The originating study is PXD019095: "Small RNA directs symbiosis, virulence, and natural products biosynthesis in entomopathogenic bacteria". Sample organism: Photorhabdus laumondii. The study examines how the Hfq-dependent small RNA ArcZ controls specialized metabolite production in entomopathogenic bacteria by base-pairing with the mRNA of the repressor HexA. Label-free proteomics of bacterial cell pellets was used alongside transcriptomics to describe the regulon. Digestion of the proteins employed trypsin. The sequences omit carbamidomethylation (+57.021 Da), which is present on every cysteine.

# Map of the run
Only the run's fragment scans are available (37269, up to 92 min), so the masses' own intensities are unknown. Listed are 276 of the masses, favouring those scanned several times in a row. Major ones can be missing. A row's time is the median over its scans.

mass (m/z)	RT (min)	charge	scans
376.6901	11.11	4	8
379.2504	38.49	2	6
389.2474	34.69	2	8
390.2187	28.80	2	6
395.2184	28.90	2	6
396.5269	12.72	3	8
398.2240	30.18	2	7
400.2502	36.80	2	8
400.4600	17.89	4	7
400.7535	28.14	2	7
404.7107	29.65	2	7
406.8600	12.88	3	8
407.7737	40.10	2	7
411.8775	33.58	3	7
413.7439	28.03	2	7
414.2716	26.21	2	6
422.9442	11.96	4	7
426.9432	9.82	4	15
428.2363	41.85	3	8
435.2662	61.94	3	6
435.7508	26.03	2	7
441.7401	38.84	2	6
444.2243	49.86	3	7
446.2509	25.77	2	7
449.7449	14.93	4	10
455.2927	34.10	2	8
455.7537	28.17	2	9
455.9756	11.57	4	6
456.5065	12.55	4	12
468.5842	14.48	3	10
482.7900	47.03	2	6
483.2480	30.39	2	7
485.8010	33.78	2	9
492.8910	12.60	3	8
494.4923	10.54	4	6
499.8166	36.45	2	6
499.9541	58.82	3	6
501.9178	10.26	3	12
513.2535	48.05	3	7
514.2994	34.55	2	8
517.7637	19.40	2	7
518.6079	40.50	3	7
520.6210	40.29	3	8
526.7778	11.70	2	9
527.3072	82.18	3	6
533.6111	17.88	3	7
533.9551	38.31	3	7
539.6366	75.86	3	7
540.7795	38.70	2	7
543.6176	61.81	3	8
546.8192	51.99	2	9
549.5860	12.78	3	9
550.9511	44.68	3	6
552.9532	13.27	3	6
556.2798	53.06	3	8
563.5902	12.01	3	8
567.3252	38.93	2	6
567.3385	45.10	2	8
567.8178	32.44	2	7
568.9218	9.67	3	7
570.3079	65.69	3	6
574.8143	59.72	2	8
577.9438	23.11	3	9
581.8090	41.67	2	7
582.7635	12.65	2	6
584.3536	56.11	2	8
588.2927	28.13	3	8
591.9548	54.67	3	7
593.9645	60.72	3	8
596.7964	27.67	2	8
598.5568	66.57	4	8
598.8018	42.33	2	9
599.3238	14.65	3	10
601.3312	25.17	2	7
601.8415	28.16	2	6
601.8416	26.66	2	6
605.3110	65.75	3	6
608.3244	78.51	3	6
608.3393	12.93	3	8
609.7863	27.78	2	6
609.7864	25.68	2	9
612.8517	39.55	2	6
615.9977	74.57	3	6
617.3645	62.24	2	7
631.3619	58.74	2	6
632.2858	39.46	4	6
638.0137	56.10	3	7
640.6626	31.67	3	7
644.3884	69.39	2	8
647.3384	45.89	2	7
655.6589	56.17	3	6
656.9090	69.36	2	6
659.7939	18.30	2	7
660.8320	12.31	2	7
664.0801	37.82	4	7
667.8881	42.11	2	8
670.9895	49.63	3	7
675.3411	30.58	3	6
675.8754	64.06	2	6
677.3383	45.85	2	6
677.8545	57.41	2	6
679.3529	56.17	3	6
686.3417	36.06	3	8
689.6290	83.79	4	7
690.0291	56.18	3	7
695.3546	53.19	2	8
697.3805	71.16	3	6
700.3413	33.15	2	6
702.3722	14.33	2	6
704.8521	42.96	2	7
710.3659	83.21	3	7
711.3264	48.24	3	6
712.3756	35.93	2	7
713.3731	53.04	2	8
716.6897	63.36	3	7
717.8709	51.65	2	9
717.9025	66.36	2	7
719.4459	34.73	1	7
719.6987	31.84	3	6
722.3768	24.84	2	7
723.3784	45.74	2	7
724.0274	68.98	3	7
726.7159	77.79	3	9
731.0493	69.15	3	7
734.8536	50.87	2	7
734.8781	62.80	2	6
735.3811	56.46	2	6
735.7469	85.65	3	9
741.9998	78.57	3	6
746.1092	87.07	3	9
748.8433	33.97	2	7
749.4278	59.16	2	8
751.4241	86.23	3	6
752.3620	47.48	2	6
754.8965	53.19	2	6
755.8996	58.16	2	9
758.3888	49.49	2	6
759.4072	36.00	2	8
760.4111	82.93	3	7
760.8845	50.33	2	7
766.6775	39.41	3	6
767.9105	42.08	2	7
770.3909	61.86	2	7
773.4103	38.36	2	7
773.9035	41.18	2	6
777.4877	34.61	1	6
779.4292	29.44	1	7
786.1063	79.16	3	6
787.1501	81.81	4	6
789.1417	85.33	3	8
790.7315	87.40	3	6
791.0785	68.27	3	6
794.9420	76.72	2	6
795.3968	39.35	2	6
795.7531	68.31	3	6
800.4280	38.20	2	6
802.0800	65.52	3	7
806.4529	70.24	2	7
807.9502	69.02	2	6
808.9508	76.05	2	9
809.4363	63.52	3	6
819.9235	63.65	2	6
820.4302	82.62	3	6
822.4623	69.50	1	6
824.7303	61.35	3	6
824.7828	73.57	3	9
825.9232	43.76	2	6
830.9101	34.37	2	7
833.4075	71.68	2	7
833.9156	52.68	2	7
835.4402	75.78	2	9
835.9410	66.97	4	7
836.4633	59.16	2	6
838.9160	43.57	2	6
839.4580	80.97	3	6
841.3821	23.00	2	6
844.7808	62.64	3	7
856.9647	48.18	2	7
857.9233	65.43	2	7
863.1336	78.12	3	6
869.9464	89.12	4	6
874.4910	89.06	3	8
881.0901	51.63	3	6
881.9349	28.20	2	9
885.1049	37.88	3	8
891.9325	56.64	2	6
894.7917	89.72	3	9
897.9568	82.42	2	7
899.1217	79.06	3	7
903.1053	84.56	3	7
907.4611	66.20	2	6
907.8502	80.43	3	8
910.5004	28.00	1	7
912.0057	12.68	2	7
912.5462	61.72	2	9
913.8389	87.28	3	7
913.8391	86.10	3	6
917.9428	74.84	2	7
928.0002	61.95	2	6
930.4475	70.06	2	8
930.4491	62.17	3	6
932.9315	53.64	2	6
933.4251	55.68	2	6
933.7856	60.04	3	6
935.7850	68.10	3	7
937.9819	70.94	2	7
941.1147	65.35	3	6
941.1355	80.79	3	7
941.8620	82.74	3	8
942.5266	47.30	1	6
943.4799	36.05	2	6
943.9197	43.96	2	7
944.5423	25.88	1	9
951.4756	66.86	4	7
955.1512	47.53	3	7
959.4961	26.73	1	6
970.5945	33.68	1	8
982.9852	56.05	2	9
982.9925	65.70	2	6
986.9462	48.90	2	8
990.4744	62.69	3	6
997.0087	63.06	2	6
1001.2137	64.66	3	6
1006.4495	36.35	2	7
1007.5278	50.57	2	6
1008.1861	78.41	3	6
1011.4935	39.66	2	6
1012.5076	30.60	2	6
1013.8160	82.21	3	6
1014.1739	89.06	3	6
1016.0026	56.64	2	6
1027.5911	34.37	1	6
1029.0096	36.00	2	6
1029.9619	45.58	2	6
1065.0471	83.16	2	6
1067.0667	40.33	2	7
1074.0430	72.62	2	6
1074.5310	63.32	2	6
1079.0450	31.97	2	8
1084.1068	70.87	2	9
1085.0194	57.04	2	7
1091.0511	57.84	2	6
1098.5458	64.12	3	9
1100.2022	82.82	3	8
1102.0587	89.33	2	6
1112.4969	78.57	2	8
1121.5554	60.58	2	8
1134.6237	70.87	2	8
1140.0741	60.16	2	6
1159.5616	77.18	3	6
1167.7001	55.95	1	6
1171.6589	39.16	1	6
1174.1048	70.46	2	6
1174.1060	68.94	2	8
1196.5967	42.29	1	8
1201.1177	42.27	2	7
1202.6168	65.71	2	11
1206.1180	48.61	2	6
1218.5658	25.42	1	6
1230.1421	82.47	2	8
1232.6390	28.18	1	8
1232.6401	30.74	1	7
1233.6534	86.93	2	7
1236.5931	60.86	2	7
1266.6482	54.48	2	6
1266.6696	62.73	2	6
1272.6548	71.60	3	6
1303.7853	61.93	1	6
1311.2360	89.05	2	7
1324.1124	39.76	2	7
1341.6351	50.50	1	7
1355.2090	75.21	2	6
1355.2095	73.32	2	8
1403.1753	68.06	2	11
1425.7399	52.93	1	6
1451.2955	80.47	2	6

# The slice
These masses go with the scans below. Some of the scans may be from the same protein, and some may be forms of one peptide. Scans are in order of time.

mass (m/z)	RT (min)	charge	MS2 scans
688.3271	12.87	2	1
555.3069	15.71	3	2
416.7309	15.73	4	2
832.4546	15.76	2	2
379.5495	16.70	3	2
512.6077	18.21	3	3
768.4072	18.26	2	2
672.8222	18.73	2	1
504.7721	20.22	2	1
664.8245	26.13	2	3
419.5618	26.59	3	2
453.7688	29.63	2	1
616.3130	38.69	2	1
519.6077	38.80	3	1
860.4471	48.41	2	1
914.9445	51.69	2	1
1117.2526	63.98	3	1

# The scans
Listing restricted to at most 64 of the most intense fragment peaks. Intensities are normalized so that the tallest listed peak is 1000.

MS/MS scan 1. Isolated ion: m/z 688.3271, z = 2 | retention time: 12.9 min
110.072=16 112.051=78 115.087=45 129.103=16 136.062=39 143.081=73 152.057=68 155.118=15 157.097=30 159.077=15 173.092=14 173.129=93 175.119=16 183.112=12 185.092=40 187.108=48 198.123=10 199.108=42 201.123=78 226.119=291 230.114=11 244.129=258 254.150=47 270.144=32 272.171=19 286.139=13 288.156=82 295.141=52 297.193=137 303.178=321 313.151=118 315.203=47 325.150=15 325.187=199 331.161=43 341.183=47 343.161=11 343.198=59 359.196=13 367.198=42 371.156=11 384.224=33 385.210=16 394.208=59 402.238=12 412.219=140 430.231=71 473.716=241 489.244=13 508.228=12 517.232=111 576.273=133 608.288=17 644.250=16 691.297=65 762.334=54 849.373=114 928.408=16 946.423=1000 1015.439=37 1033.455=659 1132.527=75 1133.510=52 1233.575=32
Fragment matches: 175.119 -> y_1 +R, 303.178 -> y_2 +Q, 489.244 -> y_4 +AD, 576.273 -> y_5 +S, 691.297 -> y_6 +D, 762.334 -> y_7 +A, 849.373 -> y_8 +S, 946.423 -> y_9 +P, 473.716 -> y_9 2+, 1033.455 -> y_10 +S, 517.232 -> y_10 2+, 1132.527 -> y_11 +V, 1233.575 -> y_12 +T, 143.081 -> b_2 +AA, 244.129 -> b_3 +T, 343.198 -> b_4 +V, 430.231 -> b_5 +S, 928.408 -> y_9-H2O, 1015.439 -> y_10-H2O, 508.228 -> y_10-H2O 2+, 608.288 -> y_12-H2O 2+, 226.119 -> b_3-H2O, 325.187 -> b_4-H2O, 412.219 -> b_5-H2O, 115.087 -> a_2, 315.203 -> a_4, 402.238 -> a_5, 157.097 -> SP-CO internal, 159.077 -> SA internal, 173.092 -> AT internal, 173.129 -> TV-CO internal, 183.112 -> TV-H2O internal, 185.092 -> SP internal, 187.108 -> VS internal, 201.123 -> TV internal, 270.144 -> TVS-H2O internal, 288.156 -> TVS internal, 343.161 -> SPSA internal, 359.196 -> ATVS internal, 371.156 -> PSAD internal, 385.210 -> TVSP internal
Candidates:
  AATVSPSADSADQR, probability 99%

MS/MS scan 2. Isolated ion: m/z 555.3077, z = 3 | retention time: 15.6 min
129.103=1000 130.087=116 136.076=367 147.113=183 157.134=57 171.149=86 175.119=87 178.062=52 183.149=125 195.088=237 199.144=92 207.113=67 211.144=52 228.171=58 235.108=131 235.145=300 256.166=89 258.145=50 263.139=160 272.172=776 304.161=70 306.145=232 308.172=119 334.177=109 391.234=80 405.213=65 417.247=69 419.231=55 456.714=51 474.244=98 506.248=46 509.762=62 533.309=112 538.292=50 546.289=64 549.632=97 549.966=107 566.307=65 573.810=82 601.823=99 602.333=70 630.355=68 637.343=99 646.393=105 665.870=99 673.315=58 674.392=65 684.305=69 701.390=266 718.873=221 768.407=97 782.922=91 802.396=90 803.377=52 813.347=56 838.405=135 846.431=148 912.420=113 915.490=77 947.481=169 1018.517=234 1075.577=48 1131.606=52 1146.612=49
Fragment matches: 147.113 -> y_1 +K, 417.247 -> y_4 +AAQ, 546.289 -> y_5 +E, 846.431 -> y_8 +GDK, 947.481 -> y_9 +T, 474.244 -> y_9 2+, 1018.517 -> y_10 +A, 509.762 -> y_10 2+, 1131.606 -> y_11 +I, 566.307 -> y_11 2+, 601.823 -> y_12 2+ +A, 637.343 -> y_13 2+ +A, 718.873 -> y_14 2+ +Y, 768.407 -> y_15 2+ +V, 228.171 -> b_2 +KV, 391.234 -> b_3 +Y, 533.309 -> b_5 +AA, 646.393 -> b_6 +I, 129.103 -> y_1-H2O, 130.087 -> y_1-NH3, 258.145 -> y_2-NH3, 211.144 -> b_2-NH3, 549.632 -> p-NH3 3+, 256.166 -> AAI internal, 306.145 -> YAA internal, 334.177 -> VYA internal, 405.213 -> VYAA internal, 419.231 -> YAAI internal, 136.076 -> Y immonium, 549.966 -> p-NH3 3+ M+1, 602.333 -> y_12 2+ M+1
Candidates:
  KVYAAIATGDKEAAQK, probability 99%

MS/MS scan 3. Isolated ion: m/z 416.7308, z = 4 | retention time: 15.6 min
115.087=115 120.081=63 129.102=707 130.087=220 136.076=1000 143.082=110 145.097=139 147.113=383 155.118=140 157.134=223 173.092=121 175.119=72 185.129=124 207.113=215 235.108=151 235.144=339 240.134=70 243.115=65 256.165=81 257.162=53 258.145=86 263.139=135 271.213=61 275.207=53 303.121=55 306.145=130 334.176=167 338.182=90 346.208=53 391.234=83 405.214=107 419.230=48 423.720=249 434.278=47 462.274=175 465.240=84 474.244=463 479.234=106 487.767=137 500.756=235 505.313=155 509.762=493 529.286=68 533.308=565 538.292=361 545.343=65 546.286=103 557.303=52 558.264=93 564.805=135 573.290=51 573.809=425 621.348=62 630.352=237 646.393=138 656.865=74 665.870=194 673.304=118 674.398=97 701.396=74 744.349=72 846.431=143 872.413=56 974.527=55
Same neutral mass as scan 2, at another charge and at about the same time. Recurring here: scan 2's b_3, b_5, b_6, y_1, y_5, y_8, y_9 2+ and y_10 2+.
Fragment matches: 147.113 -> y_1 +K, 346.208 -> y_3 +AQ, 546.286 -> y_5 +EA, 846.431 -> y_8 +GDK, 423.720 -> y_8 2+, 474.244 -> y_9 2+ +T, 509.762 -> y_10 2+ +A, 391.234 -> b_3 +KVY, 462.274 -> b_4 +A, 533.308 -> b_5 +A, 646.393 -> b_6 +I, 129.102 -> y_1-H2O, 130.087 -> y_1-NH3, 257.162 -> y_2-H2O, 258.145 -> y_2-NH3, 465.240 -> y_9-H2O 2+, 500.756 -> y_10-H2O 2+, 557.303 -> y_11-H2O 2+, 434.278 -> a_4, 505.313 -> a_5, 115.087 -> AA-CO internal, 143.082 -> AA internal, 145.097 -> AT-CO internal, 157.134 -> AI-CO internal, 173.092 -> AT internal, 185.129 -> AI internal, 207.113 -> YA-CO internal, 235.108 -> YA internal, 235.144 -> VY-CO internal, 256.165 -> AAI internal, 263.139 -> VY internal, 306.145 -> YAA internal, 334.176 -> VYA internal, 405.214 -> VYAA internal, 419.230 -> YAAI internal, 136.076 -> Y immonium
Candidates:
  KVYAAIATGDKEAAQK, probability 99%

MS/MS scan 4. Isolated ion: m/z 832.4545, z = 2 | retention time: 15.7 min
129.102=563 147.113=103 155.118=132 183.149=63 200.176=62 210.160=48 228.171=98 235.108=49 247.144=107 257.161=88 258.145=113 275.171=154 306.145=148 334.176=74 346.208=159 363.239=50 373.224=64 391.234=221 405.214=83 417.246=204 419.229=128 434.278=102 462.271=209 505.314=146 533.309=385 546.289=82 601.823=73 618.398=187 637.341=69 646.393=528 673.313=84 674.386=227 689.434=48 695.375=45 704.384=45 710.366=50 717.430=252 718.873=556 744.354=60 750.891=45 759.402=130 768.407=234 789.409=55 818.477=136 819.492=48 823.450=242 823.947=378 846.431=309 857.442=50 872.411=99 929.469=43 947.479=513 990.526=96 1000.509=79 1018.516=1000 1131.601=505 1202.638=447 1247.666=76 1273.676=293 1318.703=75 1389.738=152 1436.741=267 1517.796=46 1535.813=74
The same neutral mass as scan 3, in a different charge state and at about the same time. Shared peaks include that scan's b_3, b_4, b_5, b_6, y_1, y_3, y_5 and y_8.
Fragment matches: 147.113 -> y_1 +K, 275.171 -> y_2 +Q, 346.208 -> y_3 +A, 417.246 -> y_4 +A, 546.289 -> y_5 +E, 674.386 -> y_6 +K, 789.409 -> y_7 +D, 846.431 -> y_8 +G, 947.479 -> y_9 +T, 1018.516 -> y_10 +A, 1131.601 -> y_11 +I, 1202.638 -> y_12 +A, 601.823 -> y_12 2+, 1273.676 -> y_13 +A, 637.341 -> y_13 2+, 1436.741 -> y_14 +Y, 718.873 -> y_14 2+, 1535.813 -> y_15 +V, 768.407 -> y_15 2+, 228.171 -> b_2 +KV, 391.234 -> b_3 +Y, 462.271 -> b_4 +A, 533.309 -> b_5 +A, 646.393 -> b_6 +I, 717.430 -> b_7 +A, 818.477 -> b_8 +T, 990.526 -> b_10 +GD, 1247.666 -> b_12 +KE, 1318.703 -> b_13 +A, 1389.738 -> b_14 +A, 695.375 -> b_14 2+, 1517.796 -> b_15 +Q, 759.402 -> b_15 2+, 129.102 -> y_1-H2O, 257.161 -> y_2-H2O, 258.145 -> y_2-NH3, 929.469 -> y_9-H2O, 1000.509 -> y_10-H2O, 710.366 -> y_14-NH3 2+, 210.160 -> b_2-H2O, 373.224 -> b_3-H2O, 750.891 -> b_15-NH3 2+, 200.176 -> a_2, 363.239 -> a_3, 434.278 -> a_4, 505.314 -> a_5, 618.398 -> a_6, 689.434 -> a_7, 823.450 -> p-H2O 2+, 823.947 -> p-NH3 2+, 235.108 -> YA internal, 306.145 -> YAA internal, 334.176 -> VYA internal, 405.214 -> VYAA internal, 419.229 -> YAAI internal, 819.492 -> b_8 M+1
Candidates:
  KVYAAIATGDKEAAQK, probability 99%

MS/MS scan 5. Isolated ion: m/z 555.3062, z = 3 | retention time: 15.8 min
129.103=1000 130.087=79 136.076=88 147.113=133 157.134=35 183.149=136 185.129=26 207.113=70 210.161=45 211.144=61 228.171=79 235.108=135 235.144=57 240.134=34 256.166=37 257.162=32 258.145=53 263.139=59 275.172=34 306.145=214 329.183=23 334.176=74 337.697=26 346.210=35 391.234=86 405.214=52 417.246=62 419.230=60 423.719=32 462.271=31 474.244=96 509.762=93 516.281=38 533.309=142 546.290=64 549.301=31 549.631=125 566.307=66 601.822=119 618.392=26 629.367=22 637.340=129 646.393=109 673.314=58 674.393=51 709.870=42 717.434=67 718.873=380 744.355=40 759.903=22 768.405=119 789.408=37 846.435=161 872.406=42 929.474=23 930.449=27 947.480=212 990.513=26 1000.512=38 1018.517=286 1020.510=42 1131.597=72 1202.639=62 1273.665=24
The same neutral mass as scan 4, in a different charge state and at about the same time. Recurring here: that scan's y_10, y_11, y_12, y_12 2+, y_13, y_13 2+, y_14 2+ and y_15 2+.
Fragment matches: 147.113 -> y_1 +K, 275.172 -> y_2 +Q, 346.210 -> y_3 +A, 417.246 -> y_4 +A, 546.290 -> y_5 +E, 337.697 -> y_6 2+ +K, 789.408 -> y_7 +D, 846.435 -> y_8 +G, 423.719 -> y_8 2+, 947.480 -> y_9 +T, 474.244 -> y_9 2+, 1018.517 -> y_10 +A, 509.762 -> y_10 2+, 1131.597 -> y_11 +I, 566.307 -> y_11 2+, 1202.639 -> y_12 +A, 601.822 -> y_12 2+, 1273.665 -> y_13 +A, 637.340 -> y_13 2+, 718.873 -> y_14 2+ +Y, 768.405 -> y_15 2+ +V, 228.171 -> b_2 +KV, 391.234 -> b_3 +Y, 462.271 -> b_4 +A, 533.309 -> b_5 +A, 646.393 -> b_6 +I, 717.434 -> b_7 +A, 129.103 -> y_1-H2O, 130.087 -> y_1-NH3, 257.162 -> y_2-H2O, 258.145 -> y_2-NH3, 329.183 -> y_3-NH3, 929.474 -> y_9-H2O, 930.449 -> y_9-NH3, 1000.512 -> y_10-H2O, 709.870 -> y_14-H2O 2+, 759.903 -> y_15-NH3 2+, 210.161 -> b_2-H2O, 211.144 -> b_2-NH3, 516.281 -> b_5-NH3, 629.367 -> b_6-NH3, 618.392 -> a_6, 549.301 -> p-H2O 3+, 549.631 -> p-NH3 3+, 157.134 -> AI-CO internal, 185.129 -> AI internal, 207.113 -> YA-CO internal, 235.108 -> YA internal, 235.144 -> VY-CO internal, 256.166 -> AAI internal, 263.139 -> VY internal, 306.145 -> YAA internal, 334.176 -> VYA internal, 405.214 -> VYAA internal, 419.230 -> YAAI internal, 136.076 -> Y immonium
Candidates:
  KVYAAIATGDKEAAQK, probability 99%

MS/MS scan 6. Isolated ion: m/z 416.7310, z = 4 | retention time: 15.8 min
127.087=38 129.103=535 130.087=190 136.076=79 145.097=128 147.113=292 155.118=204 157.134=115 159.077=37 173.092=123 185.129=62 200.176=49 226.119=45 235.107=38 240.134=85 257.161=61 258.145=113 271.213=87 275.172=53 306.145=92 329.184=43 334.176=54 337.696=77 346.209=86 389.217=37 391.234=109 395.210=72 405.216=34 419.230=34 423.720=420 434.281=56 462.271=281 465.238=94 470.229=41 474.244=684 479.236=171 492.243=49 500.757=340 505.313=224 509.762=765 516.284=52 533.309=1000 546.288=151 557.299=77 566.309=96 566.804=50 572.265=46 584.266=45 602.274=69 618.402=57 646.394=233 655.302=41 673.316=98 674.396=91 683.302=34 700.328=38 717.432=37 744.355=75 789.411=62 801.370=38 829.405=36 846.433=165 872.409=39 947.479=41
The same neutral mass as scan 4, at another charge and at about the same time. Recurring here: scan 4's b_7, y_1, y_2, y_3, y_5, y_7, y_8 and y_9.
Fragment matches: 147.113 -> y_1 +K, 275.172 -> y_2 +Q, 346.209 -> y_3 +A, 546.288 -> y_5 +EA, 337.696 -> y_6 2+ +K, 789.411 -> y_7 +D, 395.210 -> y_7 2+, 846.433 -> y_8 +G, 423.720 -> y_8 2+, 947.479 -> y_9 +T, 474.244 -> y_9 2+, 509.762 -> y_10 2+ +A, 566.309 -> y_11 2+ +I, 391.234 -> b_3 +KVY, 462.271 -> b_4 +A, 533.309 -> b_5 +A, 646.394 -> b_6 +I, 717.432 -> b_7 +A, 129.103 -> y_1-H2O, 130.087 -> y_1-NH3, 257.161 -> y_2-H2O, 258.145 -> y_2-NH3, 329.184 -> y_3-NH3, 829.405 -> y_8-NH3, 465.238 -> y_9-H2O 2+, 500.757 -> y_10-H2O 2+, 557.299 -> y_11-H2O 2+, 516.284 -> b_5-NH3, 200.176 -> a_2, 434.281 -> a_4, 505.313 -> a_5, 618.402 -> a_6, 145.097 -> AT-CO internal, 157.134 -> AI-CO internal, 159.077 -> TG internal, 173.092 -> AT internal, 185.129 -> AI internal, 235.107 -> YA internal, 306.145 -> YAA internal, 334.176 -> VYA internal, 405.216 -> VYAA internal, 419.230 -> YAAI internal, 136.076 -> Y immonium, 566.804 -> y_11 2+ M+1
Candidates:
  KVYAAIATGDKEAAQK, probability 99%

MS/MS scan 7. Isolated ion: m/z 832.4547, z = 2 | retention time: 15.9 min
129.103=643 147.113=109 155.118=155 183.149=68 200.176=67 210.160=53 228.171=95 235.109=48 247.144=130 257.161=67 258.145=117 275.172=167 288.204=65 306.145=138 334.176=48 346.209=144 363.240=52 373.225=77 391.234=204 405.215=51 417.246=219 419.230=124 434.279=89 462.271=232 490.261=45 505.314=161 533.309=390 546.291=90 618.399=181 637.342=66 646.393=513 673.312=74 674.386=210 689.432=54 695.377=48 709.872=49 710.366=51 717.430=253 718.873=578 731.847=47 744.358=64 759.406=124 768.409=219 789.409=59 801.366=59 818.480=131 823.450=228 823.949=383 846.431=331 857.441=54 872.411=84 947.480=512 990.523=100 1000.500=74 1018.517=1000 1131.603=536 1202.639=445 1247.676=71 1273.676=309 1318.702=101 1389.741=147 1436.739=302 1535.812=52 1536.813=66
The same neutral mass as scan 6, at another charge and at about the same time. The peaks in common include that scan's b_7, y_1, y_2, y_3, y_5, y_7, y_8 and y_9.
Fragment matches: 147.113 -> y_1 +K, 275.172 -> y_2 +Q, 346.209 -> y_3 +A, 417.246 -> y_4 +A, 546.291 -> y_5 +E, 674.386 -> y_6 +K, 789.409 -> y_7 +D, 846.431 -> y_8 +G, 947.480 -> y_9 +T, 1018.517 -> y_10 +A, 1131.603 -> y_11 +I, 1202.639 -> y_12 +A, 1273.676 -> y_13 +A, 637.342 -> y_13 2+, 1436.739 -> y_14 +Y, 718.873 -> y_14 2+, 1535.812 -> y_15 +V, 768.409 -> y_15 2+, 228.171 -> b_2 +KV, 391.234 -> b_3 +Y, 462.271 -> b_4 +A, 533.309 -> b_5 +A, 646.393 -> b_6 +I, 717.430 -> b_7 +A, 818.480 -> b_8 +T, 990.523 -> b_10 +GD, 1247.676 -> b_12 +KE, 1318.702 -> b_13 +A, 1389.741 -> b_14 +A, 695.377 -> b_14 2+, 759.406 -> b_15 2+ +Q, 129.103 -> y_1-H2O, 257.161 -> y_2-H2O, 258.145 -> y_2-NH3, 1000.500 -> y_10-H2O, 709.872 -> y_14-H2O 2+, 710.366 -> y_14-NH3 2+, 210.160 -> b_2-H2O, 373.225 -> b_3-H2O, 200.176 -> a_2, 363.240 -> a_3, 434.279 -> a_4, 505.314 -> a_5, 618.399 -> a_6, 689.432 -> a_7, 823.450 -> p-H2O 2+, 823.949 -> p-NH3 2+, 235.109 -> YA internal, 306.145 -> YAA internal, 334.176 -> VYA internal, 405.215 -> VYAA internal, 419.230 -> YAAI internal, 1536.813 -> y_15 M+1
Candidates:
  KVYAAIATGDKEAAQK, probability 99%

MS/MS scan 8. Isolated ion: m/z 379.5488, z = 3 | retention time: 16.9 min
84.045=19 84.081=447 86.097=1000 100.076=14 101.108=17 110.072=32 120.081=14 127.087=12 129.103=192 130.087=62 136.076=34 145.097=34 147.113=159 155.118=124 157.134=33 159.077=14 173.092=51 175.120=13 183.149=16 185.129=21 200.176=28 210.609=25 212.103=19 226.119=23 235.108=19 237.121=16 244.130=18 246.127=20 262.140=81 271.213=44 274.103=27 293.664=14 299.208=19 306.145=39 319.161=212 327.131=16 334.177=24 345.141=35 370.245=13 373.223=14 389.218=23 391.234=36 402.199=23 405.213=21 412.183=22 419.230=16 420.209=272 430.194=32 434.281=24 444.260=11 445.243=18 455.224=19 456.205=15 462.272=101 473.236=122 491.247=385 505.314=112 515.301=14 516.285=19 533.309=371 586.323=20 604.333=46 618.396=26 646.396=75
Relative to scan 3, this peptide measures about 527.27 Da lighter. Recurring here: scan 3's b_3, b_4, b_5, b_6 and y_1. Shifted by that mass, divided by the ion's charge: that scan's y_8 to 319.161 (y_3 here), y_9 2+ to 210.609 (y_4 2+ here), y_10 2+ to 246.127 (y_5 2+ here).
Fragment matches: 147.113 -> y_1 +K, 262.140 -> y_2 +D, 319.161 -> y_3 +G, 420.209 -> y_4 +T, 210.609 -> y_4 2+, 491.247 -> y_5 +A, 246.127 -> y_5 2+, 604.333 -> y_6 +I, 391.234 -> b_3 +KVY, 462.272 -> b_4 +A, 533.309 -> b_5 +A, 646.396 -> b_6 +I, 129.103 -> y_1-H2O, 130.087 -> y_1-NH3, 244.130 -> y_2-H2O, 402.199 -> y_4-H2O, 473.236 -> y_5-H2O, 237.121 -> y_5-H2O 2+, 586.323 -> y_6-H2O, 293.664 -> y_6-H2O 2+, 373.223 -> b_3-H2O, 444.260 -> b_4-H2O, 445.243 -> b_4-NH3, 515.301 -> b_5-H2O, 516.285 -> b_5-NH3, 101.108 -> a_1, 200.176 -> a_2, 434.281 -> a_4, 505.314 -> a_5, 618.396 -> a_6, 145.097 -> AT-CO internal, 157.134 -> AI-CO internal, 159.077 -> TG internal, 173.092 -> AT internal, 185.129 -> AI internal, 235.108 -> YA internal, 274.103 -> TGD internal, 306.145 -> YAA internal, 334.177 -> VYA internal, 345.141 -> ATGD internal, 405.213 -> VYAA internal, 419.230 -> YAAI internal, 84.081 -> K-NH3 immonium, 86.097 -> L/I immonium, 136.076 -> Y immonium
Candidates:
  KVYAAIATGDK, probability 99%

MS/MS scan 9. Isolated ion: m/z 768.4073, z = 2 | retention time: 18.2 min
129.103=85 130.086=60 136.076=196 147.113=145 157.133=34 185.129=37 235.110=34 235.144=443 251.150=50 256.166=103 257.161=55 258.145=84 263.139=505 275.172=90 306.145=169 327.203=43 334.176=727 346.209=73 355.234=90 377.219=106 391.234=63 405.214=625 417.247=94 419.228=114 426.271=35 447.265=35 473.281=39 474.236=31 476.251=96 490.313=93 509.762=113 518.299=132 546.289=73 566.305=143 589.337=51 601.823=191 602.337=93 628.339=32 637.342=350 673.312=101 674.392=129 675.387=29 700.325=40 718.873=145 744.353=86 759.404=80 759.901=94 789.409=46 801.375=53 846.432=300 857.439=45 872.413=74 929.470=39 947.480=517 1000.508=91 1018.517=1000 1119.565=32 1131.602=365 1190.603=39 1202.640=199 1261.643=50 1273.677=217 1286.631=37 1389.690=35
Relative to scan 3, the neutral mass is about 128.09 Da lighter. Shared peaks include scan 3's y_1, y_3, y_5, y_8 and y_10 2+. Moved by the same mass: scan 3's b_3 to 263.139 (b_2 here), b_4 to 334.176 (b_3 here), b_5 to 405.214 (b_4 here), b_6 to 518.299 (b_5 here).
Fragment matches: 147.113 -> y_1 +K, 275.172 -> y_2 +Q, 346.209 -> y_3 +A, 417.247 -> y_4 +A, 546.289 -> y_5 +E, 789.409 -> y_7 +DK, 846.432 -> y_8 +G, 947.480 -> y_9 +T, 1018.517 -> y_10 +A, 509.762 -> y_10 2+, 1131.602 -> y_11 +I, 566.305 -> y_11 2+, 1202.640 -> y_12 +A, 601.823 -> y_12 2+, 1273.677 -> y_13 +A, 637.342 -> y_13 2+, 718.873 -> y_14 2+ +Y, 263.139 -> b_2 +VY, 334.176 -> b_3 +A, 405.214 -> b_4 +A, 518.299 -> b_5 +I, 589.337 -> b_6 +A, 1119.565 -> b_11, 1190.603 -> b_12 +A, 1261.643 -> b_13 +A, 1389.690 -> b_14 +Q, 129.103 -> y_1-H2O, 130.086 -> y_1-NH3, 257.161 -> y_2-H2O, 258.145 -> y_2-NH3, 929.470 -> y_9-H2O, 1000.508 -> y_10-H2O, 628.339 -> y_13-H2O 2+, 235.144 -> a_2, 377.219 -> a_4, 759.404 -> p-H2O 2+, 759.901 -> p-NH3 2+, 157.133 -> AI-CO internal, 185.129 -> AI internal, 235.110 -> YA internal, 256.166 -> AAI internal, 306.145 -> YAA internal, 327.203 -> AAIA internal, 419.228 -> YAAI internal, 136.076 -> Y immonium
Candidates:
  VYAAIATGDKEAAQK, probability 99%

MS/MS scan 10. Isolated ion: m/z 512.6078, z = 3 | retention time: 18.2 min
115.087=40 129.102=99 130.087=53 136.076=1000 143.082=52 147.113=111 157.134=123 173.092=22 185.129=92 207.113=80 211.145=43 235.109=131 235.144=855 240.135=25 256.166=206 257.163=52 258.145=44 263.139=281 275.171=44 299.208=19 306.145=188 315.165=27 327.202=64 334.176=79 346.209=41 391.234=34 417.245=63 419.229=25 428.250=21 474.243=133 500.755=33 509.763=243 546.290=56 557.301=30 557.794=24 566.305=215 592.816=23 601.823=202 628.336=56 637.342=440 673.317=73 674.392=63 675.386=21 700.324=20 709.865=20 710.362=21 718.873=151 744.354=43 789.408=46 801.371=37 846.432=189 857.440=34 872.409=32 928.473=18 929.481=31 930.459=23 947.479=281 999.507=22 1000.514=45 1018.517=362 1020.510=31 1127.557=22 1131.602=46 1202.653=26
The same neutral mass as scan 9, in a different charge state and at about the same time. Recurring here: that scan's y_9, y_10, y_10 2+, y_11, y_11 2+, y_12 2+, y_13 2+ and y_14 2+.
Fragment matches: 147.113 -> y_1 +K, 275.171 -> y_2 +Q, 346.209 -> y_3 +A, 417.245 -> y_4 +A, 546.290 -> y_5 +E, 789.408 -> y_7 +DK, 846.432 -> y_8 +G, 947.479 -> y_9 +T, 474.243 -> y_9 2+, 1018.517 -> y_10 +A, 509.763 -> y_10 2+, 1131.602 -> y_11 +I, 566.305 -> y_11 2+, 601.823 -> y_12 2+ +A, 637.342 -> y_13 2+ +A, 718.873 -> y_14 2+ +Y, 263.139 -> b_2 +VY, 334.176 -> b_3 +A, 129.102 -> y_1-H2O, 130.087 -> y_1-NH3, 257.163 -> y_2-H2O, 258.145 -> y_2-NH3, 930.459 -> y_9-NH3, 1000.514 -> y_10-H2O, 500.755 -> y_10-H2O 2+, 557.301 -> y_11-H2O 2+, 557.794 -> y_11-NH3 2+, 592.816 -> y_12-H2O 2+, 628.336 -> y_13-H2O 2+, 709.865 -> y_14-H2O 2+, 710.362 -> y_14-NH3 2+, 235.144 -> a_2, 115.087 -> AA-CO internal, 143.082 -> AA internal, 157.134 -> AI-CO internal, 173.092 -> AT internal, 185.129 -> AI internal, 207.113 -> YA-CO internal, 235.109 -> YA internal, 256.166 -> AAI internal, 306.145 -> YAA internal, 327.202 -> AAIA internal, 419.229 -> YAAI internal, 136.076 -> Y immonium
Candidates:
  VYAAIATGDKEAAQK, probability 99%

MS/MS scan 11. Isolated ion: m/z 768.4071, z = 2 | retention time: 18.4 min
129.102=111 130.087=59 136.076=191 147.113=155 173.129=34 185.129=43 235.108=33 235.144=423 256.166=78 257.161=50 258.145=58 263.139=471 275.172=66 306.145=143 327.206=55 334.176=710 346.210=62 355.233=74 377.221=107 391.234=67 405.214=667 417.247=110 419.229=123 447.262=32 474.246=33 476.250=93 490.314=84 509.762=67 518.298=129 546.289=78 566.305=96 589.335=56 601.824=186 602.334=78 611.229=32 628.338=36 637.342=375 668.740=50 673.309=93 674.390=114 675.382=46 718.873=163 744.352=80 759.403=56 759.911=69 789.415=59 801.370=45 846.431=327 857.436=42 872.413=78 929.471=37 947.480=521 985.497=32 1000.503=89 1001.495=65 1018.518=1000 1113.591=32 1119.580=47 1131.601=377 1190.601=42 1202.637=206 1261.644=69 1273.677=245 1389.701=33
Same precursor as scan 9 and at about the same time. Recurring here: that scan's y_10 2+, y_11, y_11 2+, y_12, y_12 2+, y_13, y_13 2+ and y_14 2+.
Fragment matches: 147.113 -> y_1 +K, 275.172 -> y_2 +Q, 346.210 -> y_3 +A, 417.247 -> y_4 +A, 546.289 -> y_5 +E, 674.390 -> y_6 +K, 789.415 -> y_7 +D, 846.431 -> y_8 +G, 947.480 -> y_9 +T, 474.246 -> y_9 2+, 1018.518 -> y_10 +A, 509.762 -> y_10 2+, 1131.601 -> y_11 +I, 566.305 -> y_11 2+, 1202.637 -> y_12 +A, 601.824 -> y_12 2+, 1273.677 -> y_13 +A, 637.342 -> y_13 2+, 718.873 -> y_14 2+ +Y, 263.139 -> b_2 +VY, 334.176 -> b_3 +A, 405.214 -> b_4 +A, 518.298 -> b_5 +I, 589.335 -> b_6 +A, 1190.601 -> b_12, 1261.644 -> b_13 +A, 1389.701 -> b_14 +Q, 129.102 -> y_1-H2O, 130.087 -> y_1-NH3, 257.161 -> y_2-H2O, 258.145 -> y_2-NH3, 929.471 -> y_9-H2O, 1000.503 -> y_10-H2O, 1001.495 -> y_10-NH3, 1113.591 -> y_11-H2O, 628.338 -> y_13-H2O 2+, 235.144 -> a_2, 377.221 -> a_4, 759.403 -> p-H2O 2+, 185.129 -> AI internal, 235.108 -> YA internal, 256.166 -> AAI internal, 306.145 -> YAA internal, 327.206 -> AAIA internal, 419.229 -> YAAI internal, 136.076 -> Y immonium, 602.334 -> y_12 2+ M+1, 675.382 -> y_6 M+1, 759.911 -> p-H2O 2+ M+1
Candidates:
  VYAAIATGDKEAAQK, probability 99%

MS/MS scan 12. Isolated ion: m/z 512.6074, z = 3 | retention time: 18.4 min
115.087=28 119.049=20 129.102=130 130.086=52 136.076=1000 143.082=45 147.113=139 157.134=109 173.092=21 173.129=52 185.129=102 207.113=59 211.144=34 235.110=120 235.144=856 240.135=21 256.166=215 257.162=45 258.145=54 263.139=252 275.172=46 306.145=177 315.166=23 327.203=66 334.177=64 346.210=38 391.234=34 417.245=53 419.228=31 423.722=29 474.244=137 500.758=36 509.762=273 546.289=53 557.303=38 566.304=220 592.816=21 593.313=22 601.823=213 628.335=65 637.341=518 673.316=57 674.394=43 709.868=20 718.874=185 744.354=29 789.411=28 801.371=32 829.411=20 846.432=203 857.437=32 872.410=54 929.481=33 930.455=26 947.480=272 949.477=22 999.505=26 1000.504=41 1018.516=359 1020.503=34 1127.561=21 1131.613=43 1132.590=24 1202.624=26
Same neutral mass as scan 9, at another charge and at about the same time. The peaks in common include scan 9's y_8, y_9, y_10, y_10 2+, y_11 2+, y_12 2+, y_13 2+ and y_14 2+.
Fragment matches: 147.113 -> y_1 +K, 275.172 -> y_2 +Q, 346.210 -> y_3 +A, 417.245 -> y_4 +A, 546.289 -> y_5 +E, 789.411 -> y_7 +DK, 846.432 -> y_8 +G, 423.722 -> y_8 2+, 947.480 -> y_9 +T, 474.244 -> y_9 2+, 1018.516 -> y_10 +A, 509.762 -> y_10 2+, 566.304 -> y_11 2+ +I, 601.823 -> y_12 2+ +A, 637.341 -> y_13 2+ +A, 718.874 -> y_14 2+ +Y, 263.139 -> b_2 +VY, 334.177 -> b_3 +A, 129.102 -> y_1-H2O, 130.086 -> y_1-NH3, 257.162 -> y_2-H2O, 258.145 -> y_2-NH3, 829.411 -> y_8-NH3, 930.455 -> y_9-NH3, 1000.504 -> y_10-H2O, 500.758 -> y_10-H2O 2+, 557.303 -> y_11-H2O 2+, 592.816 -> y_12-H2O 2+, 593.313 -> y_12-NH3 2+, 628.335 -> y_13-H2O 2+, 709.868 -> y_14-H2O 2+, 235.144 -> a_2, 115.087 -> AA-CO internal, 143.082 -> AA internal, 157.134 -> AI-CO internal, 173.092 -> AT internal, 185.129 -> AI internal, 207.113 -> YA-CO internal, 235.110 -> YA internal, 256.166 -> AAI internal, 306.145 -> YAA internal, 327.203 -> AAIA internal, 419.228 -> YAAI internal, 136.076 -> Y immonium
Candidates:
  VYAAIATGDKEAAQK, probability 99%

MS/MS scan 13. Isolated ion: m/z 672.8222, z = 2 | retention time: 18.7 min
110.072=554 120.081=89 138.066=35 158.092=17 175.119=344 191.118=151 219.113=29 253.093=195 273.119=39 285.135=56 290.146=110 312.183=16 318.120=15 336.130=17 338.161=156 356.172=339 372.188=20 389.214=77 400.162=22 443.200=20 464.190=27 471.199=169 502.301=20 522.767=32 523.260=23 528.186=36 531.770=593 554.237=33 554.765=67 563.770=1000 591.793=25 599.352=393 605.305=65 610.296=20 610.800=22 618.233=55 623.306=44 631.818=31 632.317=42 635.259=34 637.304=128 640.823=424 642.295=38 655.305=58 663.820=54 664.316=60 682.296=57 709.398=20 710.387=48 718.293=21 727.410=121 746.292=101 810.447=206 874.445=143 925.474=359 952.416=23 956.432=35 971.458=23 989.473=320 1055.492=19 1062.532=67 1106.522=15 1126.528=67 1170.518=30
Fragment matches: 175.119 -> y_1 +R, 290.146 -> y_2 +D, 389.214 -> y_3 +V, 502.301 -> y_4 +I, 599.352 -> y_5 +P, 727.410 -> y_6 +Q, 874.445 -> y_7 +M(ox), 989.473 -> y_8 +D, 1126.528 -> y_9 +H, 563.770 -> y_9 2+, 637.304 -> y_10 2+ +F, 219.113 -> b_2 +AF, 356.172 -> b_3 +H, 471.199 -> b_4 +D, 618.233 -> b_5 +M(ox), 746.292 -> b_6 +Q, 956.432 -> b_8 +PI, 1055.492 -> b_9 +V, 1170.518 -> b_10 +D, 158.092 -> y_1-NH3, 273.119 -> y_2-NH3, 372.188 -> y_3-NH3, 709.398 -> y_6-H2O, 710.387 -> y_6-NH3, 810.447 -> y_7-CH4SO, 925.474 -> y_8-CH4SO, 971.458 -> y_8-H2O, 1062.532 -> y_9-CH4SO, 531.770 -> y_9-CH4SO 2+, 554.765 -> y_9-H2O 2+, 605.305 -> y_10-CH4SO 2+, 338.161 -> b_3-H2O, 554.237 -> b_5-CH4SO, 682.296 -> b_6-CH4SO, 1106.522 -> b_10-CH4SO, 191.118 -> a_2, 443.200 -> a_4, 718.293 -> a_6, 640.823 -> p-CH4SO 2+, 663.820 -> p-H2O 2+, 253.093 -> HD internal, 285.135 -> FH internal, 400.162 -> FHD internal, 528.186 -> HDM(ox)Q internal, 110.072 -> H immonium, 120.081 -> F immonium, 664.316 -> p-H2O 2+ M+1
Candidates:
  AFHDM(ox)QPIVDR, probability 99%

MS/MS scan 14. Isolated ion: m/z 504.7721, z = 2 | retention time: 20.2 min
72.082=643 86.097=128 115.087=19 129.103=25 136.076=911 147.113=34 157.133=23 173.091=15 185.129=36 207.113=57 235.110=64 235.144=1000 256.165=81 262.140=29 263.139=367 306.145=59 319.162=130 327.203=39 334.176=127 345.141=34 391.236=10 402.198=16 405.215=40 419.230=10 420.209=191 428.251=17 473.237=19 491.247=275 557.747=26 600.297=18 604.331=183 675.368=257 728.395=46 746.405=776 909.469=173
Against scan 8, the neutral mass is about 128.09 Da lighter. Shared peaks include scan 8's y_1, y_2, y_3, y_4, y_5 and y_6. Shifted by that mass: that scan's b_3 to 263.139 (b_2 here), b_4 to 334.176 (b_3 here), b_5 to 405.215 (b_4 here).
Fragment matches: 147.113 -> y_1 +K, 262.140 -> y_2 +D, 319.162 -> y_3 +G, 420.209 -> y_4 +T, 491.247 -> y_5 +A, 604.331 -> y_6 +I, 675.368 -> y_7 +A, 746.405 -> y_8 +A, 909.469 -> y_9 +Y, 263.139 -> b_2 +VY, 334.176 -> b_3 +A, 405.215 -> b_4 +A, 129.103 -> y_1-H2O, 402.198 -> y_4-H2O, 473.237 -> y_5-H2O, 728.395 -> y_8-H2O, 235.144 -> a_2, 157.133 -> AI-CO internal, 173.091 -> AT internal, 185.129 -> AI internal, 207.113 -> YA-CO internal, 235.110 -> YA internal, 256.165 -> AAI internal, 306.145 -> YAA internal, 327.203 -> AAIA internal, 345.141 -> ATGD internal, 419.230 -> YAAI internal, 72.082 -> V immonium, 86.097 -> L/I immonium, 136.076 -> Y immonium
Candidates:
  VYAAIATGDK, probability 99%

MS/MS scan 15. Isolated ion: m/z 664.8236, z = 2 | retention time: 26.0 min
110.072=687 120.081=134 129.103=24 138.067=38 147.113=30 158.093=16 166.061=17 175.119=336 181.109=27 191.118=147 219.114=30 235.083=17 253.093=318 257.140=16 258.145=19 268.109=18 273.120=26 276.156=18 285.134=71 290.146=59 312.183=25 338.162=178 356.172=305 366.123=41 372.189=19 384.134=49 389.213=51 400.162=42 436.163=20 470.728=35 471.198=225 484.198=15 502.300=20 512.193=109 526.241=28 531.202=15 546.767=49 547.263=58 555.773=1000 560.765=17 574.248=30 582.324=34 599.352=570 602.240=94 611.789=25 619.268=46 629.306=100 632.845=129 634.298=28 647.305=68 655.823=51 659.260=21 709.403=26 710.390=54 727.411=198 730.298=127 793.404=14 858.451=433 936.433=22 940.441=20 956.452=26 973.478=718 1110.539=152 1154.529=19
Compared with scan 13, this peptide measures about 16.00 Da lighter. Shared peaks include scan 13's b_3, b_4, y_1, y_2, y_3, y_4, y_5 and y_6. Shifted by that mass: scan 13's b_5 to 602.240, b_6 to 730.298, b_8 to 940.441, b_10 to 1154.529, y_7 to 858.451.
Fragment matches: 175.119 -> y_1 +R, 290.146 -> y_2 +D, 389.213 -> y_3 +V, 502.300 -> y_4 +I, 599.352 -> y_5 +P, 727.411 -> y_6 +Q, 858.451 -> y_7 +M, 973.478 -> y_8 +D, 1110.539 -> y_9 +H, 555.773 -> y_9 2+, 629.306 -> y_10 2+ +F, 219.114 -> b_2 +AF, 356.172 -> b_3 +H, 471.198 -> b_4 +D, 602.240 -> b_5 +M, 730.298 -> b_6 +Q, 940.441 -> b_8 +PI, 1154.529 -> b_10 +VD, 158.093 -> y_1-NH3, 273.120 -> y_2-NH3, 372.189 -> y_3-NH3, 582.324 -> y_5-NH3, 709.403 -> y_6-H2O, 710.390 -> y_6-NH3, 956.452 -> y_8-NH3, 546.767 -> y_9-H2O 2+, 547.263 -> y_9-NH3 2+, 338.162 -> b_3-H2O, 191.118 -> a_2, 574.248 -> a_5, 655.823 -> p-H2O 2+, 253.093 -> HD internal, 257.140 -> FH-CO internal, 285.134 -> FH internal, 384.134 -> HDM internal, 400.162 -> FHD internal, 512.193 -> HDMQ internal, 531.202 -> FHDM internal, 110.072 -> H immonium, 120.081 -> F immonium
Candidates:
  AFHDMQPIVDR, probability 99%

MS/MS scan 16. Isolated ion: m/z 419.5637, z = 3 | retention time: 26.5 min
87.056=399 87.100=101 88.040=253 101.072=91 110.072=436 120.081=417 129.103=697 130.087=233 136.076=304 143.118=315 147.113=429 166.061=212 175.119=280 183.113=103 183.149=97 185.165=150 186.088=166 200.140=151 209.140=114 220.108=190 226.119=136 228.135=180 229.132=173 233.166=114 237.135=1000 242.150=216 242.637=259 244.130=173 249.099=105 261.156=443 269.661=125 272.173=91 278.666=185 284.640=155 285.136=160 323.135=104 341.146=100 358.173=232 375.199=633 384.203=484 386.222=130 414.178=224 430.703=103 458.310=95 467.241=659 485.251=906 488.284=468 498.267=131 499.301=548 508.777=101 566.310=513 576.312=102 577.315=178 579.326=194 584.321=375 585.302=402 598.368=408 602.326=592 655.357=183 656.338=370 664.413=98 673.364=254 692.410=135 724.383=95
Fragment matches: 147.113 -> y_1 +K, 261.156 -> y_2 +N, 375.199 -> y_3 +N, 488.284 -> y_4 +L, 602.326 -> y_5 +N, 673.364 -> y_6 +A, 237.135 -> b_2 +VH, 384.203 -> b_3 +F, 485.251 -> b_4 +T, 584.321 -> b_5 +V, 655.357 -> b_6 +A, 129.103 -> y_1-H2O, 130.087 -> y_1-NH3, 244.130 -> y_2-NH3, 358.173 -> y_3-NH3, 585.302 -> y_5-NH3, 656.338 -> y_6-NH3, 467.241 -> b_4-H2O, 566.310 -> b_5-H2O, 209.140 -> a_2, 186.088 -> AN internal, 200.140 -> NL-CO internal, 228.135 -> NL internal, 285.136 -> HF internal, 87.056 -> N immonium, 110.072 -> H immonium, 120.081 -> F immonium
Candidates:
  VHFTVANLNNK, probability 99%

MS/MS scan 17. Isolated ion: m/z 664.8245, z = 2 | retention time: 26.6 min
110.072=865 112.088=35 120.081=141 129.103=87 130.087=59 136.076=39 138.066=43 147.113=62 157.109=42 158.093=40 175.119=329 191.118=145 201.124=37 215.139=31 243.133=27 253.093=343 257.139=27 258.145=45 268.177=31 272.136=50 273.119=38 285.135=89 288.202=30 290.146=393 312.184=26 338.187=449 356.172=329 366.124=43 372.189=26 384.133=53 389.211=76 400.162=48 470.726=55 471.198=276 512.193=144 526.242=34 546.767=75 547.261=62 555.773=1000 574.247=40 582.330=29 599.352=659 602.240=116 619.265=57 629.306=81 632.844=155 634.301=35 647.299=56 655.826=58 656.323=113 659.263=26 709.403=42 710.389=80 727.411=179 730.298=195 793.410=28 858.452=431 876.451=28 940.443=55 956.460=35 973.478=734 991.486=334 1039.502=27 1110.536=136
The same precursor as scan 15. Shared peaks include that scan's y_3, y_5, y_6, y_7, y_8, y_9, y_9 2+ and y_10 2+.
Fragment matches: 175.119 -> y_1 +R, 290.146 -> y_2 +D, 389.211 -> y_3 +V, 599.352 -> y_5 +PI, 727.411 -> y_6 +Q, 858.452 -> y_7 +M, 973.478 -> y_8 +D, 1110.536 -> y_9 +H, 555.773 -> y_9 2+, 629.306 -> y_10 2+ +F, 356.172 -> b_3 +AFH, 471.198 -> b_4 +D, 602.240 -> b_5 +M, 730.298 -> b_6 +Q, 940.443 -> b_8 +PI, 470.726 -> b_8 2+, 1039.502 -> b_9 +V, 157.109 -> y_1-H2O, 158.093 -> y_1-NH3, 272.136 -> y_2-H2O, 273.119 -> y_2-NH3, 372.189 -> y_3-NH3, 582.330 -> y_5-NH3, 709.403 -> y_6-H2O, 710.389 -> y_6-NH3, 956.460 -> y_8-NH3, 546.767 -> y_9-H2O 2+, 547.261 -> y_9-NH3 2+, 191.118 -> a_2, 574.247 -> a_5, 655.826 -> p-H2O 2+, 253.093 -> HD internal, 257.139 -> FH-CO internal, 285.135 -> FH internal, 384.133 -> HDM internal, 400.162 -> FHD internal, 512.193 -> HDMQ internal, 110.072 -> H immonium, 112.088 -> R-NH3 immonium, 120.081 -> F immonium
Candidates:
  AFHDMQPIVDR, probability 99%

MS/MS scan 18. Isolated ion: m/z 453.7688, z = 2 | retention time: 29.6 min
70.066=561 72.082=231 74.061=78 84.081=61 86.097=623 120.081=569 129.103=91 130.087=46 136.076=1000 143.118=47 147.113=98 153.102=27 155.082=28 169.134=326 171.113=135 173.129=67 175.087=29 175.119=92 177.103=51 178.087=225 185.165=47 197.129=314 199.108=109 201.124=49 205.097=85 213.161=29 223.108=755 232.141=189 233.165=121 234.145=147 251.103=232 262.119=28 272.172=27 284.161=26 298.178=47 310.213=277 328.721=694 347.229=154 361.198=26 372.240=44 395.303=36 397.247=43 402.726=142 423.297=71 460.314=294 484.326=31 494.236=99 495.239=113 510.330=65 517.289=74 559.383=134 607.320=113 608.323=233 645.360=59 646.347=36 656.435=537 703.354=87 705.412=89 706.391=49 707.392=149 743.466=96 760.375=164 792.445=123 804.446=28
Fragment matches: 147.113 -> y_1 +K, 234.145 -> y_2 +S, 347.229 -> y_3 +L, 460.314 -> y_4 +L, 559.383 -> y_5 +V, 656.435 -> y_6 +P, 328.721 -> y_6 2+, 743.466 -> y_7 +S, 372.240 -> y_7 2+, 251.103 -> b_2 +YS, 129.103 -> y_1-H2O, 130.087 -> y_1-NH3, 223.108 -> a_2, 169.134 -> PV-CO internal, 173.129 -> LS-CO internal, 185.165 -> VL-CO internal, 197.129 -> PV internal, 201.124 -> LS internal, 213.161 -> VL internal, 284.161 -> SPV internal, 310.213 -> PVL internal, 397.247 -> SPVL internal, 423.297 -> PVLL internal, 510.330 -> PVLLS internal, 70.066 -> P immonium, 72.082 -> V immonium, 84.081 -> K-NH3 immonium, 86.097 -> L/I immonium, 136.076 -> Y immonium
Candidates:
  YSPVLLSK, probability 99%
Further peaks fit a co-eluting peptide: TPVIFDGR, 2+, precursor 452.75. Ions: 175.119 -> y_1, 199.108 -> b_2, 232.141 -> y_2, 298.178 -> b_3, 494.236 -> y_4, 607.320 -> y_5, 706.391 -> y_6

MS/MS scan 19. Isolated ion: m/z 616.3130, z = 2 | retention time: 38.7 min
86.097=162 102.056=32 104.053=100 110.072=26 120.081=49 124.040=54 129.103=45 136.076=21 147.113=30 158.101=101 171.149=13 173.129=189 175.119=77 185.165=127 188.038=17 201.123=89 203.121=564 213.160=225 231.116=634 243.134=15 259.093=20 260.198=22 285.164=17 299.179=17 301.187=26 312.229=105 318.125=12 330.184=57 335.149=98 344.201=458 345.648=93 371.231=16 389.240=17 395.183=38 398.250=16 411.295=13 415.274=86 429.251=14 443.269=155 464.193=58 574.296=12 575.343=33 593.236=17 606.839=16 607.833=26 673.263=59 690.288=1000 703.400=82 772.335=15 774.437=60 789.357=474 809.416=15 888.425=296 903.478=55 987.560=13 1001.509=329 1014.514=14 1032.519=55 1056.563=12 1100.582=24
Fragment matches: 175.119 -> y_1 +R, 335.149 -> y_2 +C, 464.193 -> y_3 +E, 593.236 -> y_4 +E, 690.288 -> y_5 +P, 345.648 -> y_5 2+, 789.357 -> y_6 +V, 395.183 -> y_6 2+, 888.425 -> y_7 +V, 1001.509 -> y_8 +L, 1100.582 -> y_9 +V, 231.116 -> b_2 +MV, 344.201 -> b_3 +L, 443.269 -> b_4 +V, 318.125 -> y_2-NH3, 673.263 -> y_5-NH3, 772.335 -> y_6-NH3, 203.121 -> a_2, 415.274 -> a_4, 185.165 -> VL-CO internal, 213.160 -> VL internal, 259.093 -> EE internal, 312.229 -> VLV internal, 411.295 -> VLVV internal, 86.097 -> L/I immonium, 102.056 -> E immonium, 104.053 -> M immonium
Candidates:
  MVLVVPEECR, probability 99%

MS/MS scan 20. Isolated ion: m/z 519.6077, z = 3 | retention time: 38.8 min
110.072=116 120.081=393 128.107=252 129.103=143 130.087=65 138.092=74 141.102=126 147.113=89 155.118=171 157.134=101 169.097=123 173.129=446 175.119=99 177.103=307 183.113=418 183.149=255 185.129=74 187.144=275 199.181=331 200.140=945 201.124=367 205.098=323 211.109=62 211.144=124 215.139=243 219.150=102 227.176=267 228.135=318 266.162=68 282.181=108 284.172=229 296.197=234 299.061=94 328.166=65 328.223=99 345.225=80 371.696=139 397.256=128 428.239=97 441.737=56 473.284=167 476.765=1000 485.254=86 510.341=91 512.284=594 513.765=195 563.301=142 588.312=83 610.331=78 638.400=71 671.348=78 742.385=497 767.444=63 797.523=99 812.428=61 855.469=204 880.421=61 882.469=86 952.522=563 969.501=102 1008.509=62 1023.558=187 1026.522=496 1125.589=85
Fragment matches: 147.113 -> y_1 +K, 284.172 -> y_2 +H, 397.256 -> y_3 +L, 510.341 -> y_4 +I, 638.400 -> y_5 +Q, 767.444 -> y_6 +E, 882.469 -> y_7 +D, 441.737 -> y_7 2+, 969.501 -> y_8 +S, 485.254 -> y_8 2+, 1026.522 -> y_9 +G, 513.765 -> y_9 2+, 1125.589 -> y_10 +V, 563.301 -> y_10 2+, 228.135 -> b_2 +NL, 588.312 -> b_6, 129.103 -> y_1-H2O, 130.087 -> y_1-NH3, 266.162 -> y_2-H2O, 1008.509 -> y_9-H2O, 211.109 -> b_2-NH3, 200.140 -> a_2, 110.072 -> H immonium, 120.081 -> F immonium
Candidates:
  NLGFVGSDEQILHK, probability 99%

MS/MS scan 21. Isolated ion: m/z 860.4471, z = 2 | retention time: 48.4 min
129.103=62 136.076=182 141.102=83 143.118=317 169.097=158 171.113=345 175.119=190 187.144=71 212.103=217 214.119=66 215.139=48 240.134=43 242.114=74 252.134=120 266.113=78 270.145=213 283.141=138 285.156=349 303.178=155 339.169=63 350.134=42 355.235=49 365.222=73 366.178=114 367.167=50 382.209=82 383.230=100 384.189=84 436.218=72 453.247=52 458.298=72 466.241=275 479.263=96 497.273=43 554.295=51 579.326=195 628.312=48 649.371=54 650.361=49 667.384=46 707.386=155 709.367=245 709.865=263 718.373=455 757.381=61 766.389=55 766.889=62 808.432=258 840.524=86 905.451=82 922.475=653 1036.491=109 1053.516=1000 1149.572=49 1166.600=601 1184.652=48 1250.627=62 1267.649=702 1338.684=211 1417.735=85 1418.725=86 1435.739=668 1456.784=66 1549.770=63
Fragment matches: 175.119 -> y_1 +R, 303.178 -> y_2 +Q, 466.241 -> y_3 +Y, 579.326 -> y_4 +L, 707.386 -> y_5 +Q, 808.432 -> y_6 +T, 922.475 -> y_7 +N, 1053.516 -> y_8 +M, 1166.600 -> y_9 +L, 1267.649 -> y_10 +T, 1338.684 -> y_11 +A, 1435.739 -> y_12 +P, 718.373 -> y_12 2+, 1549.770 -> y_13 +N, 171.113 -> b_2 +AV, 285.156 -> b_3 +N, 382.209 -> b_4 +P, 453.247 -> b_5 +A, 554.295 -> b_6 +T, 667.384 -> b_7 +L, 905.451 -> y_7-NH3, 1036.491 -> y_8-NH3, 1149.572 -> y_9-NH3, 1250.627 -> y_10-NH3, 709.367 -> y_12-H2O 2+, 709.865 -> y_12-NH3 2+, 766.389 -> y_13-H2O 2+, 436.218 -> b_5-NH3, 649.371 -> b_7-H2O, 143.118 -> a_2, 141.102 -> PA-CO internal, 169.097 -> PA internal, 187.144 -> TL-CO internal, 212.103 -> NP internal, 214.119 -> VN internal, 215.139 -> TL internal, 252.134 -> PAT-H2O internal, 270.145 -> PAT internal, 283.141 -> NPA internal, 383.230 -> PATL internal, 384.189 -> NPAT internal, 628.312 -> PATLMN internal, 136.076 -> Y immonium, 766.889 -> y_13-H2O 2+ M+1
Candidates:
  AVNPATLMNTQLYQR, probability 99%

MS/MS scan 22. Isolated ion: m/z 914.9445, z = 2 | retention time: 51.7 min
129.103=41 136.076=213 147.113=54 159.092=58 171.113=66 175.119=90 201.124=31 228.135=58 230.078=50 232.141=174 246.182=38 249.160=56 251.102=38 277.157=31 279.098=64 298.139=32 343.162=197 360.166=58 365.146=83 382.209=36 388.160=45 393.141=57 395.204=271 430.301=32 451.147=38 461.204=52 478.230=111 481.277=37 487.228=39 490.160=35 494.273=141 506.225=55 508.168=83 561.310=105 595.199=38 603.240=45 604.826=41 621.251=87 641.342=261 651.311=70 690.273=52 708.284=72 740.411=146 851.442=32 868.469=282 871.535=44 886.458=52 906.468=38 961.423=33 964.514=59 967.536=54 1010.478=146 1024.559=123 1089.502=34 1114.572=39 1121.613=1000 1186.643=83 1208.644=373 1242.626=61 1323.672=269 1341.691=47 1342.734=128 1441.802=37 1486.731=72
Fragment matches: 175.119 -> y_1 +R, 232.141 -> y_2 +G, 395.204 -> y_3 +Y, 494.273 -> y_4 +V, 641.342 -> y_5 +F, 740.411 -> y_6 +V, 868.469 -> y_7 +Q, 967.536 -> y_8 +V, 1024.559 -> y_9 +G, 1121.613 -> y_10 +P, 561.310 -> y_10 2+, 1208.644 -> y_11 +S, 604.826 -> y_11 2+, 1323.672 -> y_12 +D, 1486.731 -> y_13 +Y, 171.113 -> b_2 +LG, 228.135 -> b_3 +G, 343.162 -> b_4 +D, 506.225 -> b_5 +Y, 621.251 -> b_6 +D, 708.284 -> b_7 +S, 961.423 -> b_10 +PGV, 851.442 -> y_7-NH3, 603.240 -> b_6-H2O, 690.273 -> b_7-H2O, 478.230 -> a_5, 230.078 -> GGD internal, 251.102 -> DY-CO internal, 279.098 -> DY internal, 382.209 -> PGVQ internal, 393.141 -> GGDY internal, 451.147 -> GDYD internal, 481.277 -> PGVQV internal, 136.076 -> Y immonium
Candidates:
  LGGDYDSPGVQVFVYGR, probability 99%

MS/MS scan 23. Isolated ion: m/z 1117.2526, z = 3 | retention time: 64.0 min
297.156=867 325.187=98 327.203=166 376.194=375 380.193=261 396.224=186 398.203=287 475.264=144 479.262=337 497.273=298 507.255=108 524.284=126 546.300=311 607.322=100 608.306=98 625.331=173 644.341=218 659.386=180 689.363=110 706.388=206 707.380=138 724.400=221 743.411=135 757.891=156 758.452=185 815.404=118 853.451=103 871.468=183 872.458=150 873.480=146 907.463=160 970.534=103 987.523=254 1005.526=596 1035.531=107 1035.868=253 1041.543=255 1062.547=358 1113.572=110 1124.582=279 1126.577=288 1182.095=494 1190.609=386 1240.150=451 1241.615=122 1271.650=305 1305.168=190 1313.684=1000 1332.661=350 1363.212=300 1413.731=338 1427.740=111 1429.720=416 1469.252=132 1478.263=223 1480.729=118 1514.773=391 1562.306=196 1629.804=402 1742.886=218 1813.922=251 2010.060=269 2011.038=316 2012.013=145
Fragment matches: 376.194 -> y_3 +SNR, 475.264 -> y_4 +V, 546.300 -> y_5 +A, 659.386 -> y_6 +I, 758.452 -> y_7 +V, 873.480 -> y_8 +D, 987.523 -> y_9 +N, 1124.582 -> y_10 +H, 1271.650 -> y_11 +F, 1427.740 -> y_13 +GV, 1514.773 -> y_14 +S, 757.891 -> y_14 2+, 1629.804 -> y_15 +D, 815.404 -> y_15 2+, 1742.886 -> y_16 +I, 1813.922 -> y_17 +A, 907.463 -> y_17 2+, 2010.060 -> y_19 +PV, 1005.526 -> y_19 2+, 1062.547 -> y_20 2+ +N, 1126.577 -> y_21 2+ +Q, 1190.609 -> y_22 2+ +Q, 1240.150 -> y_23 2+ +V, 1313.684 -> y_24 2+ +F, 1363.212 -> y_25 2+ +V, 1413.731 -> y_26 2+ +T, 1041.543 -> y_29 3+ +PAQ, 325.187 -> b_3 +LNP, 396.224 -> b_4 +A, 524.284 -> b_5 +Q, 625.331 -> b_6 +T, 724.400 -> b_7 +V, 871.468 -> b_8 +F, 970.534 -> b_9 +V, 1305.168 -> y_24-NH3 2+, 1469.252 -> y_27-NH3 2+, 507.255 -> b_5-NH3, 607.322 -> b_6-H2O, 608.306 -> b_6-NH3, 706.388 -> b_7-H2O, 707.380 -> b_7-NH3, 853.451 -> b_8-H2O, 1429.720 -> b_27-NH3 2+, 297.156 -> PAQ internal, 398.203 -> PAQT internal, 497.273 -> PAQTV internal, 644.341 -> PAQTVF internal, 872.458 -> b_8 M+1, 2011.038 -> y_19 M+1, 2012.013 -> y_19 M+2
Candidates:
  LNPAQTVFVQQNPVAIDSGVFHNDVIAVSNR, probability 99%

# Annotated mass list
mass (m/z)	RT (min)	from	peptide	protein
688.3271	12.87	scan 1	AATVSPSADSADQR	astB
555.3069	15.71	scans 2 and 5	KVYAAIATGDKEAAQK	rpsT
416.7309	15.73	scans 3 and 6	KVYAAIATGDKEAAQK	rpsT
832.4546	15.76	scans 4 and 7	KVYAAIATGDKEAAQK	rpsT
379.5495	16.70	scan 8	KVYAAIATGDK	rpsT
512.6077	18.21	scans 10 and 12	VYAAIATGDKEAAQK	rpsT
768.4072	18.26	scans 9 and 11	VYAAIATGDKEAAQK	rpsT
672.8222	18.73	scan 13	AFHDM(ox)QPIVDR	rpsT
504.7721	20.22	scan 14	VYAAIATGDK	rpsT
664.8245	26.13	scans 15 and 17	AFHDMQPIVDR	rpsT
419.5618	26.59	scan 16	VHFTVANLNNK	astB
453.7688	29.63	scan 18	YSPVLLSK	astB
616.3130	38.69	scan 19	MVLVVPEECR	astB
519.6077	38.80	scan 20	NLGFVGSDEQILHK	astB
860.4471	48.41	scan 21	AVNPATLMNTQLYQR	astB
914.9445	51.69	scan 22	LGGDYDSPGVQVFVYGR	astB
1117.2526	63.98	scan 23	LNPAQTVFVQQNPVAIDSGVFHNDVIAVSNR	astB

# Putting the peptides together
- Scans 1, 16, 18, 19, 20, 21, 22 and 23: 8 peptides of N-succinylarginine dihydrolase (astB, Q7N2H0). These scans cover residues 75-88, 92-99, 111-135, 182-198, 228-258, 322-331 and 385-399 of its 447 residues.
- Scans 2, 3, 4, 5, 6, 7, 8, 9, 10, 11, 12, 13, 14, 15 and 17: 5 peptides of Small ribosomal subunit protein bS20 (rpsT, Q7N8X4). These scans cover residues 34-60 of its 87 residues.